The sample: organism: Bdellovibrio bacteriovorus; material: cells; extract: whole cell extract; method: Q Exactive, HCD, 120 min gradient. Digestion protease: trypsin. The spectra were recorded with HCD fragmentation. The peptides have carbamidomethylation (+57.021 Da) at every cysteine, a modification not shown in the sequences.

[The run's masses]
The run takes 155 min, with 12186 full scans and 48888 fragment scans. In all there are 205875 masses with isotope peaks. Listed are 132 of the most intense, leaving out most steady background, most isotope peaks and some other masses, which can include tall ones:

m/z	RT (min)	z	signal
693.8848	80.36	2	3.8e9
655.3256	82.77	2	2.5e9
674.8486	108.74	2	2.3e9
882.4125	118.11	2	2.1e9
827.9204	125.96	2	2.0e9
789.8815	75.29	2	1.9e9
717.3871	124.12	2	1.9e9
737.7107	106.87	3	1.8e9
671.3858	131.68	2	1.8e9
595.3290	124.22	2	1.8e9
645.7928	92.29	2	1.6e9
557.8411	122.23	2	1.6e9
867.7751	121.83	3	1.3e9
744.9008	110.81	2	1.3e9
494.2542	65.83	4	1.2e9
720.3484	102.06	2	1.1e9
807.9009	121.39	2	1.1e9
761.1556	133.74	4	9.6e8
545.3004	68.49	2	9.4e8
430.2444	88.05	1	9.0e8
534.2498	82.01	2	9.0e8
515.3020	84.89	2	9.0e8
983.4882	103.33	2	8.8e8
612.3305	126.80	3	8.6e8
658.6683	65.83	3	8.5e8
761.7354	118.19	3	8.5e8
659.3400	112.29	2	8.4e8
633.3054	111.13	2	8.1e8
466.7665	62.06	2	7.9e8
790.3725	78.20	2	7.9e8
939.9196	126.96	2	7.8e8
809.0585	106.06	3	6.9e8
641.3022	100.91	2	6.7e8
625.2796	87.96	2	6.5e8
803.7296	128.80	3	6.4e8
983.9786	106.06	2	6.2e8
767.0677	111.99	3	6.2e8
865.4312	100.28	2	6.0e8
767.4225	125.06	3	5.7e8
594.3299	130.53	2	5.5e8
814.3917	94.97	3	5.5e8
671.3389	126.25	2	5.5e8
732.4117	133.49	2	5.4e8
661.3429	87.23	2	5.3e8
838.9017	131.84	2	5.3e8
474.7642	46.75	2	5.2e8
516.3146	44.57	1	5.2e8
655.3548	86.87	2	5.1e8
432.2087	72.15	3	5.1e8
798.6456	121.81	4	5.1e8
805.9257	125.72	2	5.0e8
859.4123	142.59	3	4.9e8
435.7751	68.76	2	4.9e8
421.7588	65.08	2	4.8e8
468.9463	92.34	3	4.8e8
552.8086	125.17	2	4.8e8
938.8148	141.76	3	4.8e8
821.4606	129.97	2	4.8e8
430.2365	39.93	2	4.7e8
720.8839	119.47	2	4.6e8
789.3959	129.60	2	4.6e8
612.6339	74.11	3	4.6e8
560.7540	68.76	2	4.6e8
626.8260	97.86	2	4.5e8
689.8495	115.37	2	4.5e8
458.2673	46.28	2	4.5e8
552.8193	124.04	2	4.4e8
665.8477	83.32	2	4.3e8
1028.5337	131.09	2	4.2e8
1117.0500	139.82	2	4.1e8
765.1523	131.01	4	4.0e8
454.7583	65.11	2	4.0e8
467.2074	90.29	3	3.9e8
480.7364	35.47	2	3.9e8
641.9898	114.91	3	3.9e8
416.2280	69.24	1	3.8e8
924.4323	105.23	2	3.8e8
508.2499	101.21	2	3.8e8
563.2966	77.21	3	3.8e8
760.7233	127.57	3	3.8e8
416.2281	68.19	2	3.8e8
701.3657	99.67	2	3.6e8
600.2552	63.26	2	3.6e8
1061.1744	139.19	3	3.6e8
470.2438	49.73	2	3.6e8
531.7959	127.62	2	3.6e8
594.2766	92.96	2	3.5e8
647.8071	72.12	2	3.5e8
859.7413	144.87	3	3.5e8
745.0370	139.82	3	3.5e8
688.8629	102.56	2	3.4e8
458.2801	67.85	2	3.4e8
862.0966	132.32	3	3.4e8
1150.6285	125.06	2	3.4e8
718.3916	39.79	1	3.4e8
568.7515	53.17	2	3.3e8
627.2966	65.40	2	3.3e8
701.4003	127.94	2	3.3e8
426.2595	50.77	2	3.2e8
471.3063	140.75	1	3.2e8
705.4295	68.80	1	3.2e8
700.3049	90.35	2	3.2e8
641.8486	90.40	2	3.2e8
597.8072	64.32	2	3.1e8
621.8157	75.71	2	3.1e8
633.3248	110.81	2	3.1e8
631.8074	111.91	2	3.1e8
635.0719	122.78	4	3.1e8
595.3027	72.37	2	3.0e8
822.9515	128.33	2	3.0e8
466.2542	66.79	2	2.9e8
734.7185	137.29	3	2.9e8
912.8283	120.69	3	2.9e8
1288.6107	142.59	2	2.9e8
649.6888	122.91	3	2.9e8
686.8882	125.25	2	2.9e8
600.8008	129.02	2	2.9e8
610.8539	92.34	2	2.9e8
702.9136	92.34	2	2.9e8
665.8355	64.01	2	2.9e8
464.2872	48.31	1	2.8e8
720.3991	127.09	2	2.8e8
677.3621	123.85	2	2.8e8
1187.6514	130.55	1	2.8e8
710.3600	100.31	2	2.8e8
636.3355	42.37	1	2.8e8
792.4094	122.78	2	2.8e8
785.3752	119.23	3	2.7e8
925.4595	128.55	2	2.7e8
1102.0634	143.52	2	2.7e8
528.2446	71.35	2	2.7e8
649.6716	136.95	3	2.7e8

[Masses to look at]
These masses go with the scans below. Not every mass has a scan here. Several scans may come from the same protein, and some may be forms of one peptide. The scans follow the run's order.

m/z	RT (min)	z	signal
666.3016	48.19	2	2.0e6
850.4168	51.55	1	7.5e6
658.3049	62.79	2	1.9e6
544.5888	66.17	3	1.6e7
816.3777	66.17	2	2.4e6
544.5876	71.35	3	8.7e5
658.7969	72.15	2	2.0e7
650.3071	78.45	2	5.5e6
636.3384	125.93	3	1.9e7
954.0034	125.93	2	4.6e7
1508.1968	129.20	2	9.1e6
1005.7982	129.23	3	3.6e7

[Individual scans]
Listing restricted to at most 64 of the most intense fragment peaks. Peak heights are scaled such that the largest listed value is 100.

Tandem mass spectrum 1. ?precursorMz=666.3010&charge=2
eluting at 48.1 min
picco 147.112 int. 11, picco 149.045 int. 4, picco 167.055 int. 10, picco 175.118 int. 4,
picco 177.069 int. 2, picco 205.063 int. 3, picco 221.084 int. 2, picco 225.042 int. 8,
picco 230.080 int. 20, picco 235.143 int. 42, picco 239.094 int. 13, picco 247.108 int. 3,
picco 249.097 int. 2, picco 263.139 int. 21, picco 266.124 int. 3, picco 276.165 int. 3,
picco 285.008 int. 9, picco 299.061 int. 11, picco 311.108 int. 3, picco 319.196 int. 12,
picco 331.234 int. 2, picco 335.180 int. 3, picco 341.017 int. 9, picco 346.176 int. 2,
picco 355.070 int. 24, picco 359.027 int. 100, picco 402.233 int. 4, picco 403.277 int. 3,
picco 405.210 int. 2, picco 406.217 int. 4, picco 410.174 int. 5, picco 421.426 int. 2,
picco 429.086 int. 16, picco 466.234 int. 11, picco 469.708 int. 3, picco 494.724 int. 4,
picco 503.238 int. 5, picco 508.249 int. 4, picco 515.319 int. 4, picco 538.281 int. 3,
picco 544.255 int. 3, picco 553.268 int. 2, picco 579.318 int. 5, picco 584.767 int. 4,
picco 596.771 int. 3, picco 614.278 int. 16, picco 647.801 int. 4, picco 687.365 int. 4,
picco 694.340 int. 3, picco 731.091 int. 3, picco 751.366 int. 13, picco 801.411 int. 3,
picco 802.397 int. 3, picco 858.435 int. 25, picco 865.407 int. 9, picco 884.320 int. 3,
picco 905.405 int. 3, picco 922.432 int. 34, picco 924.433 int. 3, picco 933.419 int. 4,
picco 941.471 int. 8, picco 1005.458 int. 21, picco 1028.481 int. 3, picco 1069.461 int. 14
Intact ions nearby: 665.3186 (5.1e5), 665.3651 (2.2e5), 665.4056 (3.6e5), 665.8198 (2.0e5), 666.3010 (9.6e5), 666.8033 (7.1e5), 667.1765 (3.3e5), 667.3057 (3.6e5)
Matched peaks: 147.112 [y1], 319.196 [y3], 466.234 [y4], 579.318 [y5], 694.340 [y6], 751.366 [y7], 865.407 [y8], 922.432 [y9], 1069.461 [y10], 263.139 [b2], 410.174 [b3], 402.233 [y4-CH4SO], 515.319 [y5-CH4SO], 687.365 [y7-CH4SO], 801.411 [y8-CH4SO], 858.435 [y9-CH4SO], 905.405 [y9-NH3], 346.176 [b3-CH4SO], 235.143 [a2]
First choice: VYM(ox)GNGDIM(ox)TAK
Confidence in the match: 90%
Other candidates: VYM(ox)GNGDIMTSK 5%
Another sequence also explains some of the peaks.

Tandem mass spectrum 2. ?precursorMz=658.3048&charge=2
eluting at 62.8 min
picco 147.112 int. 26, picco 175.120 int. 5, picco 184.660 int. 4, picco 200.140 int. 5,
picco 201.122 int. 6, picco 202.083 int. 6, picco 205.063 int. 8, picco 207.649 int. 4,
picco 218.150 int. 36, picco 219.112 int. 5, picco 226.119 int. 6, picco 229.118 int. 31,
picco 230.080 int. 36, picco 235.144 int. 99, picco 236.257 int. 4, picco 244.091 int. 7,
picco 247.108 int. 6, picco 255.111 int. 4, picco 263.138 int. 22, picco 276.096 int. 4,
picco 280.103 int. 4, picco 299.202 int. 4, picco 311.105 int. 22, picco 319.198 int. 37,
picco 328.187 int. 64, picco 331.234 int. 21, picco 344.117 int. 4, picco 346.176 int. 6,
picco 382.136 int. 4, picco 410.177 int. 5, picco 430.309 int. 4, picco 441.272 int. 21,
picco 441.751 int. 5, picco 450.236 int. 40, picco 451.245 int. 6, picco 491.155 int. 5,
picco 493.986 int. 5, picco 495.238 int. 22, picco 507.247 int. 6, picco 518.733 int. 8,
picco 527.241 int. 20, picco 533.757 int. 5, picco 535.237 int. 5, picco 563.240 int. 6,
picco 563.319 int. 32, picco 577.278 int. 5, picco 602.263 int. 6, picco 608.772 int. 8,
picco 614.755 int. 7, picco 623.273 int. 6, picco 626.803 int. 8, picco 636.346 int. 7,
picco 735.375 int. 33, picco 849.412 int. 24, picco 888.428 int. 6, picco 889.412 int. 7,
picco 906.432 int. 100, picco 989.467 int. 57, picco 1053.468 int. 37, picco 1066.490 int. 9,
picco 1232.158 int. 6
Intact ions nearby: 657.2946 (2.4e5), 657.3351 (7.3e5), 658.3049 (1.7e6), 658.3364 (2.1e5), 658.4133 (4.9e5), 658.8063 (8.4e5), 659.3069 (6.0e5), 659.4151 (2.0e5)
Relative to scan 1, the neutral mass is about 15.99 Da lighter. Recurring here: that scan's b2, b3, y1 and y3. Shifted by that mass: that scan's y4 to 450.236, y5 to 563.319, y7 to 735.375, y8 to 849.412, y9 to 906.432.
Matched peaks: 147.112 [y1], 218.150 [y2], 319.198 [y3], 450.236 [y4], 563.319 [y5], 735.375 [y7], 849.412 [y8], 906.432 [y9], 1053.468 [y10], 527.241 [y10++], 608.772 [y11++], 263.138 [b2], 410.177 [b3], 200.140 [y2-H2O], 201.122 [y2-NH3], 888.428 [y9-H2O], 889.412 [y9-NH3], 989.467 [y10-CH4SO], 495.238 [y10-CH4SO++], 518.733 [y10-NH3++], 346.176 [b3-CH4SO], 235.144 [a2], 205.063 [int. M(ox)G], 229.118 [int. DI], 311.105 [int. YM(ox)], 344.117 [int. GNGD]
First choice: VYM(ox)GNGDIMTAK
Confidence in the match: 99%

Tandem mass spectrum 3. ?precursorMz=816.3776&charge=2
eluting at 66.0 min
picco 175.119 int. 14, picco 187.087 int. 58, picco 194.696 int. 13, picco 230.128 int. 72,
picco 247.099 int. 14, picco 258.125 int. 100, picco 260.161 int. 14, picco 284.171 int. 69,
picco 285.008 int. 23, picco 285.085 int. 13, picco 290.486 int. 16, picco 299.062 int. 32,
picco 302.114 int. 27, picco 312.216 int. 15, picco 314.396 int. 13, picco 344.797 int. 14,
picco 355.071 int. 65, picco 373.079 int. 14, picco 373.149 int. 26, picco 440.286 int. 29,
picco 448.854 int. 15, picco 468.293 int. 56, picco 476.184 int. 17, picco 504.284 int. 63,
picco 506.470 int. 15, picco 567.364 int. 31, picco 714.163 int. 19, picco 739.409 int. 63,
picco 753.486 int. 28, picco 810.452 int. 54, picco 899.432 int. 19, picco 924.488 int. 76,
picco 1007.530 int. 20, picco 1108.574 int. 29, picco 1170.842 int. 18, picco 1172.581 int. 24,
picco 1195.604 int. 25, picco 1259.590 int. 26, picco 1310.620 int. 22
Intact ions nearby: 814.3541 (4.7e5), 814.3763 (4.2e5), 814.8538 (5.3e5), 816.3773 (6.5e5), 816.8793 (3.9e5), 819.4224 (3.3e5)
Matched peaks: 284.171 [y2], 468.293 [y4], 567.364 [y5], 739.409 [y7], 810.452 [y8], 924.488 [y9], 1172.581 [y11], 1259.590 [y12], 258.125 [b2], 373.149 [b3], 1007.530 [y10-CH4SO], 1108.574 [y11-CH4SO], 1195.604 [y12-CH4SO], 230.128 [a2], 302.114 [int. WD]
First choice: AWDSTM(ox)NAGDVALHK
Confidence in the match: 99%

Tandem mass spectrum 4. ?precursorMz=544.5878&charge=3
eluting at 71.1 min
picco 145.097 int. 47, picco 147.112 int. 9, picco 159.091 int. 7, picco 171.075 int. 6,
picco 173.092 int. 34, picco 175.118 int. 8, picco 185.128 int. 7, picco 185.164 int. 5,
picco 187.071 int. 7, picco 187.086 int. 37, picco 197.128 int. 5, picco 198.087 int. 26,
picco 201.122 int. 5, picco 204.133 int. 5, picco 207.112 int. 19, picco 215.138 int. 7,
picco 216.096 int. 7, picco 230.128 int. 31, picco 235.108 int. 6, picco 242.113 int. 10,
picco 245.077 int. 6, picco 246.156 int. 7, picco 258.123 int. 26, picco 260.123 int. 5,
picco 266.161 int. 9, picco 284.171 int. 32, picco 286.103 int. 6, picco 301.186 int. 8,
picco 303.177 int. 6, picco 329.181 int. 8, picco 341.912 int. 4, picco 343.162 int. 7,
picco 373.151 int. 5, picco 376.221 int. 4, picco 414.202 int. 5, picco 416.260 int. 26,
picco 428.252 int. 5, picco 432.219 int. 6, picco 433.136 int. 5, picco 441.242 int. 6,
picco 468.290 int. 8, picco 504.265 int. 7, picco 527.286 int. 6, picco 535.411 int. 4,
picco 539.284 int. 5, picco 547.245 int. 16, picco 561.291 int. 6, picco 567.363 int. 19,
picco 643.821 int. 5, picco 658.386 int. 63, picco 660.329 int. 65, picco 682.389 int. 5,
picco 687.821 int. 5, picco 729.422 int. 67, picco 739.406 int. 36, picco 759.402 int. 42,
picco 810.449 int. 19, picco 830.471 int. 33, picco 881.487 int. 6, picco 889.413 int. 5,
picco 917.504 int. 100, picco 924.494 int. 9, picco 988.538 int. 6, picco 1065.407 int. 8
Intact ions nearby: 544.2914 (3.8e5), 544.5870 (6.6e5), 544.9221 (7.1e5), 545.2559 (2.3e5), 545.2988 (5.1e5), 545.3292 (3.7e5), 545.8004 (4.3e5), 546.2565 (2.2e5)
The same neutral mass as scan 3, at another charge, but 5 min later. The peaks in common include scan 3's b2, b3, y2, y4, y5, y7, y8 and y9.
Matched peaks: 147.112 [y1], 284.171 [y2], 468.290 [y4], 567.363 [y5], 682.389 [y6], 739.406 [y7], 810.449 [y8], 924.494 [y9], 687.821 [y13++], 258.123 [b2], 373.151 [b3], 1065.407 [b10], 266.161 [y2-H2O], 230.128 [a2], 343.162 [int. AGDV], 159.091 [imm W]
First choice: AWDSTM(ox)NAGDVALHK
Confidence in the match: 99%
Further peaks fit a co-eluting peptide: TASTALEGIAR, charge 2, m/z 545.30; its peaks: 173.092 [b2], 175.118 [y1], 246.156 [y2], 260.123 [b3], 416.260 [y4], 658.386 [y6], 729.422 [y7], 830.471 [y8], 917.504 [y9], 988.538 [y10]

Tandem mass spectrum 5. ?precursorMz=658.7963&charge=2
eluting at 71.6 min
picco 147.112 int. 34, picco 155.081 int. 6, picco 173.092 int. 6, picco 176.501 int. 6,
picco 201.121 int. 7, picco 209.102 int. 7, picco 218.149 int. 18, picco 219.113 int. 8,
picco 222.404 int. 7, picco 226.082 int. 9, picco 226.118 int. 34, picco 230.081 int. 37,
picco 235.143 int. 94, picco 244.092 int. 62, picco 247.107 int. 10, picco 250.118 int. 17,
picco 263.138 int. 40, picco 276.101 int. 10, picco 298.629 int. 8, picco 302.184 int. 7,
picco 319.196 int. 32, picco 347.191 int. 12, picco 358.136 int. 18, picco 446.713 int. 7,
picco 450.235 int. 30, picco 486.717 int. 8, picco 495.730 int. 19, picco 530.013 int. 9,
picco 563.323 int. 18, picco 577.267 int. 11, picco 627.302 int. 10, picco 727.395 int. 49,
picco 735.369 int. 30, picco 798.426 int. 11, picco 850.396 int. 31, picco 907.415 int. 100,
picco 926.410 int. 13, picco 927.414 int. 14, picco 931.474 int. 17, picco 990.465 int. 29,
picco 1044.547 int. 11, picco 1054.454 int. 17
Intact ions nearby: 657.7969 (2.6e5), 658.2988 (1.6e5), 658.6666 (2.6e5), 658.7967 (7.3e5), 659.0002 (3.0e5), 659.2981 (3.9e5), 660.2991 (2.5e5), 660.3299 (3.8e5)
Against scan 2, the neutral mass is about 0.98 Da heavier. Shared peaks include that scan's b2, y1, y2, y3, y4, y5 and y7. Moved by the same mass: that scan's y8 to 850.396, y9 to 907.415, y10 to 1054.454.
Matched peaks: 147.112 [y1], 218.149 [y2], 319.196 [y3], 450.235 [y4], 563.323 [y5], 735.369 [y7], 850.396 [y8], 907.415 [y9], 1054.454 [y10], 263.138 [b2], 201.121 [y2-NH3], 235.143 [a2], 155.081 [int. TA-H2O], 173.092 [int. TA]
First choice: VYM(ox)GN(deam)GDIMTAK
Confidence in the match: 99%

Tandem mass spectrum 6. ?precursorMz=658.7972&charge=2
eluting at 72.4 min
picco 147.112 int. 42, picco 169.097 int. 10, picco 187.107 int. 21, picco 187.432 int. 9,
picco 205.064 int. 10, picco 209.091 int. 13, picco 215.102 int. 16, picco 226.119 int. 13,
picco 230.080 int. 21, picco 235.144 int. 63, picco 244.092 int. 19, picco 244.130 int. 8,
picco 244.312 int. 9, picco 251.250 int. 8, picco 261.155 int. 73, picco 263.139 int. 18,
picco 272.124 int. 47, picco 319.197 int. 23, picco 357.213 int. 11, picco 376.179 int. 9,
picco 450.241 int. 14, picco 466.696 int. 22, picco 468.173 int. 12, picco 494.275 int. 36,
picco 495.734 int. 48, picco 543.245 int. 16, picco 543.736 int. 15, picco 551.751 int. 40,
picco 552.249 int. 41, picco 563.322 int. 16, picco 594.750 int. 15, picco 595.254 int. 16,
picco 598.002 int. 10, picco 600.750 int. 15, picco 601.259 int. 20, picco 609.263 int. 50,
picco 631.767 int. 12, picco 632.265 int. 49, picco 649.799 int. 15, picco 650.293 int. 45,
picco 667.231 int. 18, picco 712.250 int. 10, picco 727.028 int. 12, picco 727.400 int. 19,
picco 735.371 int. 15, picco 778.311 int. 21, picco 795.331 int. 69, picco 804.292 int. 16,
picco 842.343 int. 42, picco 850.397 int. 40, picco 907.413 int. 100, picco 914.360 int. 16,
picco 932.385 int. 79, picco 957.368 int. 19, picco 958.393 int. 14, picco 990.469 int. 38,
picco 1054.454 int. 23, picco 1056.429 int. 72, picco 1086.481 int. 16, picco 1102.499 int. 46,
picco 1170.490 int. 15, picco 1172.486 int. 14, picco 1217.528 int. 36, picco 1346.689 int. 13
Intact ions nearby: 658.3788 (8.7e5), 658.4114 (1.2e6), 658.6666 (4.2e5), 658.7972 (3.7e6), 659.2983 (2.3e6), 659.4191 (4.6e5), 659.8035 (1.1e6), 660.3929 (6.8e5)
The same precursor as scan 5. Recurring here: scan 5's y1, y3, y4, y5, y7, y8, y9 and y10.
Matched peaks: 147.112 [y1], 319.197 [y3], 450.241 [y4], 563.322 [y5], 735.371 [y7], 850.397 [y8], 907.413 [y9], 1054.454 [y10], 1217.528 [y11], 609.263 [y11++], 263.139 [b2], 1170.490 [b11], 600.750 [y11-NH3++], 235.144 [a2]
First choice: VYM(ox)GN(deam)GDIMTAK
Confidence in the match: 98%

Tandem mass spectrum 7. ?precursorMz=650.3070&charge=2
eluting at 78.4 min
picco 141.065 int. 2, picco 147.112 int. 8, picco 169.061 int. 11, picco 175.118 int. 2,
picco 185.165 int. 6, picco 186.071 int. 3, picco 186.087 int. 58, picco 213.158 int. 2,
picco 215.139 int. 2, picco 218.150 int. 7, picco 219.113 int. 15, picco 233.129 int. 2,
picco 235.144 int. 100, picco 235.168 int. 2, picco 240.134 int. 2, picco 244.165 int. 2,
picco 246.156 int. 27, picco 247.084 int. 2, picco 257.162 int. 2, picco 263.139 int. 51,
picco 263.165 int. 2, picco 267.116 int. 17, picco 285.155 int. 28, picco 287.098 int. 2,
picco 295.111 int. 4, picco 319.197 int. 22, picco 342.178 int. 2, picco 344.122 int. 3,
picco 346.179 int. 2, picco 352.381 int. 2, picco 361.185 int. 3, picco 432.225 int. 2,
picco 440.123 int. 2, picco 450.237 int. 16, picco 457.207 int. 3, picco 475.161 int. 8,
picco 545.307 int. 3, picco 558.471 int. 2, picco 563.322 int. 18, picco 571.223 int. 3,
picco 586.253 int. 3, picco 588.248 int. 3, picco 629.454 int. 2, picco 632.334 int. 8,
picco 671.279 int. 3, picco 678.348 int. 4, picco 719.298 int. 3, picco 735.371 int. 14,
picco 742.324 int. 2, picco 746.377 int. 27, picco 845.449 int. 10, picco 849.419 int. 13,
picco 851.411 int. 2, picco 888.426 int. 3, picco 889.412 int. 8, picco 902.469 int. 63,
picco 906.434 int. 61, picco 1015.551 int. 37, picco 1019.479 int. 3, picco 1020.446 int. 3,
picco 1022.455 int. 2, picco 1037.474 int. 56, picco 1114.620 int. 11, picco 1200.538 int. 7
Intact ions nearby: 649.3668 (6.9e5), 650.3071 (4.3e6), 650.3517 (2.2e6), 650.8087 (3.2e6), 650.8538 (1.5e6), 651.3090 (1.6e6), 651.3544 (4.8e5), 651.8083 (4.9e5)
Relative to scan 2, this peptide measures about 16.00 Da lighter. Shared peaks include that scan's y1, y2, y3, y4, y5, y7, y8 and y9. Moved by the same mass: scan 2's y10 to 1037.474.
Matched peaks: 147.112 [y1], 218.150 [y2], 319.197 [y3], 450.237 [y4], 563.322 [y5], 678.348 [y6], 735.371 [y7], 849.419 [y8], 906.434 [y9], 1037.474 [y10], 1200.538 [y11], 263.139 [b2], 432.225 [y4-H2O], 545.307 [y5-H2O], 888.426 [y9-H2O], 889.412 [y9-NH3], 1020.446 [y10-NH3], 235.144 [a2], 267.116 [int. YM-CO], 287.098 [int. NGD], 295.111 [int. YM], 344.122 [int. GNGD], 346.179 [int. IMT]
First choice: VYMGNGDIMTAK
Confidence in the match: 99%
Further peaks fit a co-eluting peptide: GQVIGVNSAIDAR, charge 2, m/z 650.35; its peaks: 175.118 [y1], 186.087 [b2], 246.156 [y2], 285.155 [b3], 361.185 [y3], 632.334 [y6], 746.377 [y7], 845.449 [y8], 902.469 [y9], 1015.551 [y10], 1114.620 [y11]

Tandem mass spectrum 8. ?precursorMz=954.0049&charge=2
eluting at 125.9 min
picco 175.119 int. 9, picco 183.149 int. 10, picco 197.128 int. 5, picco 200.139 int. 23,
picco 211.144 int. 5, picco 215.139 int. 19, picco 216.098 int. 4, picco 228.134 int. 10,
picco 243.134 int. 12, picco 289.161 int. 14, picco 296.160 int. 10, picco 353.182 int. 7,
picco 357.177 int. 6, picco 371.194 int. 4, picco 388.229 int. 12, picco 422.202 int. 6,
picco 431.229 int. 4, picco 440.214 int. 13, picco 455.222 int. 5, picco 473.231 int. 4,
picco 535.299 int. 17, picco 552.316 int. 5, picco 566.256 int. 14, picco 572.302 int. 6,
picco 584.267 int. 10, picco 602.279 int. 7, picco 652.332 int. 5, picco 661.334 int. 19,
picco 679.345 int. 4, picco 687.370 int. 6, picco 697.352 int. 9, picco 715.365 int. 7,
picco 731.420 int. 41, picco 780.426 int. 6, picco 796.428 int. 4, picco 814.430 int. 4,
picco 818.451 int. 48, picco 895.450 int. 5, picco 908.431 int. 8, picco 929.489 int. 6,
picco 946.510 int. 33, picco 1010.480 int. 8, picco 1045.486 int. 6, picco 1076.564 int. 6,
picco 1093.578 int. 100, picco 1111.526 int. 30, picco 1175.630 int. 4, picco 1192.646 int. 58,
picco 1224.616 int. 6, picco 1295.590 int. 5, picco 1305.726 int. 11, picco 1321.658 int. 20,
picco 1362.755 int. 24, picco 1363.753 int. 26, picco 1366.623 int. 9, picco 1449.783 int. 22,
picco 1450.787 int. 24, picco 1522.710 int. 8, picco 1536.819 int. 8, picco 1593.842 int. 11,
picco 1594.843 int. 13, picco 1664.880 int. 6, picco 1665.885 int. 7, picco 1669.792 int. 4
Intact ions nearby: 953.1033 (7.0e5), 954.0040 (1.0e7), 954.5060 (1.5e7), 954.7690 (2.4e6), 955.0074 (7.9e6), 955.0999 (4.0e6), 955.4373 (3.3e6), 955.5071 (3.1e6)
Matched peaks: 175.119 [y1], 289.161 [y2], 388.229 [y3], 535.299 [y4], 731.420 [y6], 818.451 [y7], 946.510 [y8], 1093.578 [y9], 1192.646 [y10], 1305.726 [y11], 1362.755 [y12], 1449.783 [y13], 1536.819 [y14], 1593.842 [y15], 1664.880 [y16], 243.134 [b2], 371.194 [b4], 602.279 [b7], 715.365 [b8], 814.430 [b9], 929.489 [y8-NH3], 1175.630 [y10-NH3], 296.160 [b3-H2O], 353.182 [b4-H2O], 440.214 [b5-H2O], 584.267 [b7-H2O], 697.352 [b8-H2O], 215.139 [a2], 687.370 [a8], 197.128 [int. PV], 216.098 [int. QS], 431.229 [int. SPVF], 1363.753 [y12 isotope], 1450.787 [y13 isotope], 1594.843 [y15 isotope], 1665.885 [y16 isotope]
First choice: ELAGSSGLVFQSPVFVNR
Confidence in the match: 99%

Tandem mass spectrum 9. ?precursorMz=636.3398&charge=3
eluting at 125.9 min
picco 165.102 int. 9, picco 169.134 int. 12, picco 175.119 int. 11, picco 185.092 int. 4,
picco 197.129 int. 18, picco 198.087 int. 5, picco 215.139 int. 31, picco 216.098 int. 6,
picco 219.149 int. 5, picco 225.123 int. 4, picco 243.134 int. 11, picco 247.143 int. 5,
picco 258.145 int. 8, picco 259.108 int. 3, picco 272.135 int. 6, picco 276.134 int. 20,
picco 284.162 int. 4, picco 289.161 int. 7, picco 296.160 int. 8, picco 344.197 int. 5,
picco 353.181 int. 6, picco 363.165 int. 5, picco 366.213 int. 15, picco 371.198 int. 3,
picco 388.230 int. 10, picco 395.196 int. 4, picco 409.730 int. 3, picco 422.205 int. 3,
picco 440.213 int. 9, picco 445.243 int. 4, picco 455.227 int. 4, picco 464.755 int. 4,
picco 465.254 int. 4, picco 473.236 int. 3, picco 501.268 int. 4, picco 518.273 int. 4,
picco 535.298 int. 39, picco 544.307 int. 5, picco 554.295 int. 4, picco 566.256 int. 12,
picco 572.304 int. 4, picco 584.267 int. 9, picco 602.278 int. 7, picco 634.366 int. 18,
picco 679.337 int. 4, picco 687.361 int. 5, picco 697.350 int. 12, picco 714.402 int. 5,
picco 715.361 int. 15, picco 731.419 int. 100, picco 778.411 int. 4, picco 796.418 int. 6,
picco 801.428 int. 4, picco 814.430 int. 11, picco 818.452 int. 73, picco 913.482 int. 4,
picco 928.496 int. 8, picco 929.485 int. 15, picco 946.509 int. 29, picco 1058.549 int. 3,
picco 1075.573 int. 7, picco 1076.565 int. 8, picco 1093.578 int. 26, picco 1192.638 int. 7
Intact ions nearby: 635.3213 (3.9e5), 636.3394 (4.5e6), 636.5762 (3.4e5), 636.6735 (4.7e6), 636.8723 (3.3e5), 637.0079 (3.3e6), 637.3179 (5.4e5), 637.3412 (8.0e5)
The same neutral mass as scan 8, at another charge and at about the same time. Shared peaks include that scan's y2, y3, y4, y6, y7, y8, y9 and y10.
Matched peaks: 175.119 [y1], 289.161 [y2], 388.230 [y3], 535.298 [y4], 634.366 [y5], 731.419 [y6], 366.213 [y6++], 818.452 [y7], 409.730 [y7++], 946.509 [y8], 1093.578 [y9], 1192.638 [y10], 243.134 [b2], 602.278 [b7], 715.361 [b8], 814.430 [b9], 272.135 [y2-NH3], 518.273 [y4-NH3], 801.428 [y7-NH3], 928.496 [y8-H2O], 929.485 [y8-NH3], 464.755 [y8-H2O++], 1075.573 [y9-H2O], 225.123 [b2-H2O], 296.160 [b3-H2O], 353.181 [b4-H2O], 440.213 [b5-H2O], 584.267 [b7-H2O], 697.350 [b8-H2O], 796.418 [b9-H2O], 215.139 [a2], 169.134 [int. PV-CO], 185.092 [int. SP], 197.129 [int. PV], 198.087 [int. QS-H2O], 216.098 [int. QS], 219.149 [int. VF-CO], 247.143 [int. VF], 258.145 [int. SGL], 276.134 [int. FQ], 284.162 [int. SPV], 344.197 [int. PVF], 363.165 [int. FQS], 465.254 [y8-H2O++ isotope]
First choice: ELAGSSGLVFQSPVFVNR
Confidence in the match: 99%

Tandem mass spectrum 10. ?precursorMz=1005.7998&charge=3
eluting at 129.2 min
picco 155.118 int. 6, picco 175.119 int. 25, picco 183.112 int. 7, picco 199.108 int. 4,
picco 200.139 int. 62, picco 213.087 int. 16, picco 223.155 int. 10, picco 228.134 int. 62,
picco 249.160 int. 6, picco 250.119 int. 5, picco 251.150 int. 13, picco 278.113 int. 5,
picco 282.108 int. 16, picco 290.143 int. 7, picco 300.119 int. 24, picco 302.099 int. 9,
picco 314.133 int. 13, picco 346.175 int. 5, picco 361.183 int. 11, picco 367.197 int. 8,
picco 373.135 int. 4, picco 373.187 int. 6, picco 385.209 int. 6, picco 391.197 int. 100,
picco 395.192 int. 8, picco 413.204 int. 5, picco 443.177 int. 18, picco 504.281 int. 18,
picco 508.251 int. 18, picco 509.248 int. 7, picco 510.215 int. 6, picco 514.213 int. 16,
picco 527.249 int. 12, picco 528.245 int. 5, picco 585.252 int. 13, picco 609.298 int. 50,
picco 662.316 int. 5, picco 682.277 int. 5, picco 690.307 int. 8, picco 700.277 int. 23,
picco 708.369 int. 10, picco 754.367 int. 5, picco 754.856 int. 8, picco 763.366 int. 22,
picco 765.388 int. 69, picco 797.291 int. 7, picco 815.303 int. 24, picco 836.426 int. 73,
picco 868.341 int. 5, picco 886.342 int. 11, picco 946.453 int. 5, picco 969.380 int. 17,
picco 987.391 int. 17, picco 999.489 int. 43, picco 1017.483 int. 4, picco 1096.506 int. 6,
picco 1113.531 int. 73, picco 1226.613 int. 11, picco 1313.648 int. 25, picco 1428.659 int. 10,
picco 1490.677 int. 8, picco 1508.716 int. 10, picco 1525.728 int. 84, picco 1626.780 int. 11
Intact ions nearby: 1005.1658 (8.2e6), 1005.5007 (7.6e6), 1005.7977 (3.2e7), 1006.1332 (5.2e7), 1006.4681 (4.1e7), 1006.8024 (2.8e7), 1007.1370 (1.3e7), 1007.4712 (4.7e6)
Matched peaks: 175.119 [y1], 290.143 [y2], 361.183 [y3], 508.251 [y4], 609.298 [y5], 708.369 [y6], 765.388 [y7], 836.426 [y8], 999.489 [y9], 1113.531 [y10], 1226.613 [y11], 1313.648 [y12], 1525.728 [y14], 763.366 [y14++], 1626.780 [y15], 228.134 [b2], 391.197 [b3], 504.281 [b4], 946.453 [b8], 1017.483 [b9], 1490.677 [b14], 346.175 [y6-NH3++], 1096.506 [y10-NH3], 754.367 [y14-H2O++], 754.856 [y14-NH3++], 373.187 [b3-H2O], 200.139 [a2], 199.108 [int. PT], 213.087 [int. PD], 250.119 [int. NY-CO], 278.113 [int. NY], 282.108 [int. PDS-H2O], 300.119 [int. PDS], 302.099 [int. ADD], 314.133 [int. PTD], 373.135 [int. AADD], 413.204 [int. PDSI], 443.177 [int. PTDE], 514.213 [int. PTDEA], 527.249 [int. PDSIN], 585.252 [int. PTDEAA], 690.307 [int. PDSINY]
First choice: NIYLPTDEAADDATPDSINYAGVTFADR
Confidence in the match: 99%

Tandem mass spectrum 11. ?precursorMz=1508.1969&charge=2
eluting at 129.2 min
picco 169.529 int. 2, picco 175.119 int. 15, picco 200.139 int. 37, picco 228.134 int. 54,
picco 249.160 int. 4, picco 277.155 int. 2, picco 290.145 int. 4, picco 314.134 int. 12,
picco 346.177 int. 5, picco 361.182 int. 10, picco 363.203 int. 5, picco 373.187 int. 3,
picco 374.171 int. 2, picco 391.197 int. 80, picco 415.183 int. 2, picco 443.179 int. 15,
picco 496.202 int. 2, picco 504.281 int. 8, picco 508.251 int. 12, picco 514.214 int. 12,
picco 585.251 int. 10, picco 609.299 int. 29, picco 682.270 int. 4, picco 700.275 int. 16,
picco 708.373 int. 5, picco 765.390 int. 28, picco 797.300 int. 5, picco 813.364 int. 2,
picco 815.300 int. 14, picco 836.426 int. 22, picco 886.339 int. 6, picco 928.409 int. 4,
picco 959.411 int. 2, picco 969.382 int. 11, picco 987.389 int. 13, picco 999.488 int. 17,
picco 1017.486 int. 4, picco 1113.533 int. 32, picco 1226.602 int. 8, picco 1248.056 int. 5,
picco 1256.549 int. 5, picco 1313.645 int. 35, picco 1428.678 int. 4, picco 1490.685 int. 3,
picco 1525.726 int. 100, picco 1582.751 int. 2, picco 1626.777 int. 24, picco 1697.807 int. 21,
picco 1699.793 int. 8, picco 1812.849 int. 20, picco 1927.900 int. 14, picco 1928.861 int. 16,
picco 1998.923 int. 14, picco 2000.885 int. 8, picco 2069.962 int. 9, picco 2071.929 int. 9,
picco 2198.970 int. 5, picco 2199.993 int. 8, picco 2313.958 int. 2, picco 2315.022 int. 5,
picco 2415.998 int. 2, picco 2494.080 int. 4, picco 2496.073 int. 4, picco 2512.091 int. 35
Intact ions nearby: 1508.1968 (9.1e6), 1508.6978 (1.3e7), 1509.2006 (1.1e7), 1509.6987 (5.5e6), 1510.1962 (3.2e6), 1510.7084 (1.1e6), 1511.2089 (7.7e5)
The same neutral mass as scan 10, in a different charge state and at about the same time. Recurring here: scan 10's y7, y8, y9, y10, y11, y12, y14 and y15.
Matched peaks: 175.119 [y1], 290.145 [y2], 361.182 [y3], 508.251 [y4], 609.299 [y5], 708.373 [y6], 765.390 [y7], 836.426 [y8], 999.488 [y9], 1113.533 [y10], 1226.602 [y11], 1313.645 [y12], 1428.678 [y13], 1525.726 [y14], 1626.777 [y15], 1697.807 [y16], 1812.849 [y17], 1998.923 [y19], 2069.962 [y20], 2198.970 [y21], 2512.091 [y24], 1256.549 [y24++], 228.134 [b2], 391.197 [b3], 504.281 [b4], 1017.486 [b9], 2494.080 [y24-H2O], 1248.056 [y24-NH3++], 373.187 [b3-H2O], 374.171 [b3-NH3], 200.139 [a2], 363.203 [a3], 249.160 [int. IY-CO], 277.155 [int. IY], 314.134 [int. PTD], 443.179 [int. PTDE], 514.214 [int. PTDEA], 585.251 [int. PTDEAA]
First choice: NIYLPTDEAADDATPDSINYAGVTFADR
Confidence in the match: 99%

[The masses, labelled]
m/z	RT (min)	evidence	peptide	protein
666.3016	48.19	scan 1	VYM(ox)GNGDIM(ox)TAK	Uncharacterized protein (Q6ML11)
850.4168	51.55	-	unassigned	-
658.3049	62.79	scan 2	VYM(ox)GNGDIMTAK	Uncharacterized protein (Q6ML11)
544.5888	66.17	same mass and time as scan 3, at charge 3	AWDSTM(ox)NAGDVALHK	Uncharacterized protein (Q6ML11)
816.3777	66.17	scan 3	AWDSTM(ox)NAGDVALHK	Uncharacterized protein (Q6ML11)
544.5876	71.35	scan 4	AWDSTM(ox)NAGDVALHK	Uncharacterized protein (Q6ML11)
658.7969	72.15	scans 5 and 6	VYM(ox)GN(deam)GDIMTAK	Uncharacterized protein (Q6ML11)
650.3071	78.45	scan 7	VYMGNGDIMTAK	Uncharacterized protein (Q6ML11)
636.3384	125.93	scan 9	ELAGSSGLVFQSPVFVNR	Uncharacterized protein (Q6ML11)
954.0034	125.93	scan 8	ELAGSSGLVFQSPVFVNR	Uncharacterized protein (Q6ML11)
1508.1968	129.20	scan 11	NIYLPTDEAADDATPDSINYAGVTFADR	Uncharacterized protein (Q6ML11)
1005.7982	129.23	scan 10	NIYLPTDEAADDATPDSINYAGVTFADR	Uncharacterized protein (Q6ML11)

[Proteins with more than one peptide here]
- Scans 1, 2, 3, 4, 5, 6, 7, 8, 9, 10 and 11: 4 peptides of Uncharacterized protein (Bd2212, Q6ML11). These scans cover residues 245-259 and 265-322 of its 995 residues.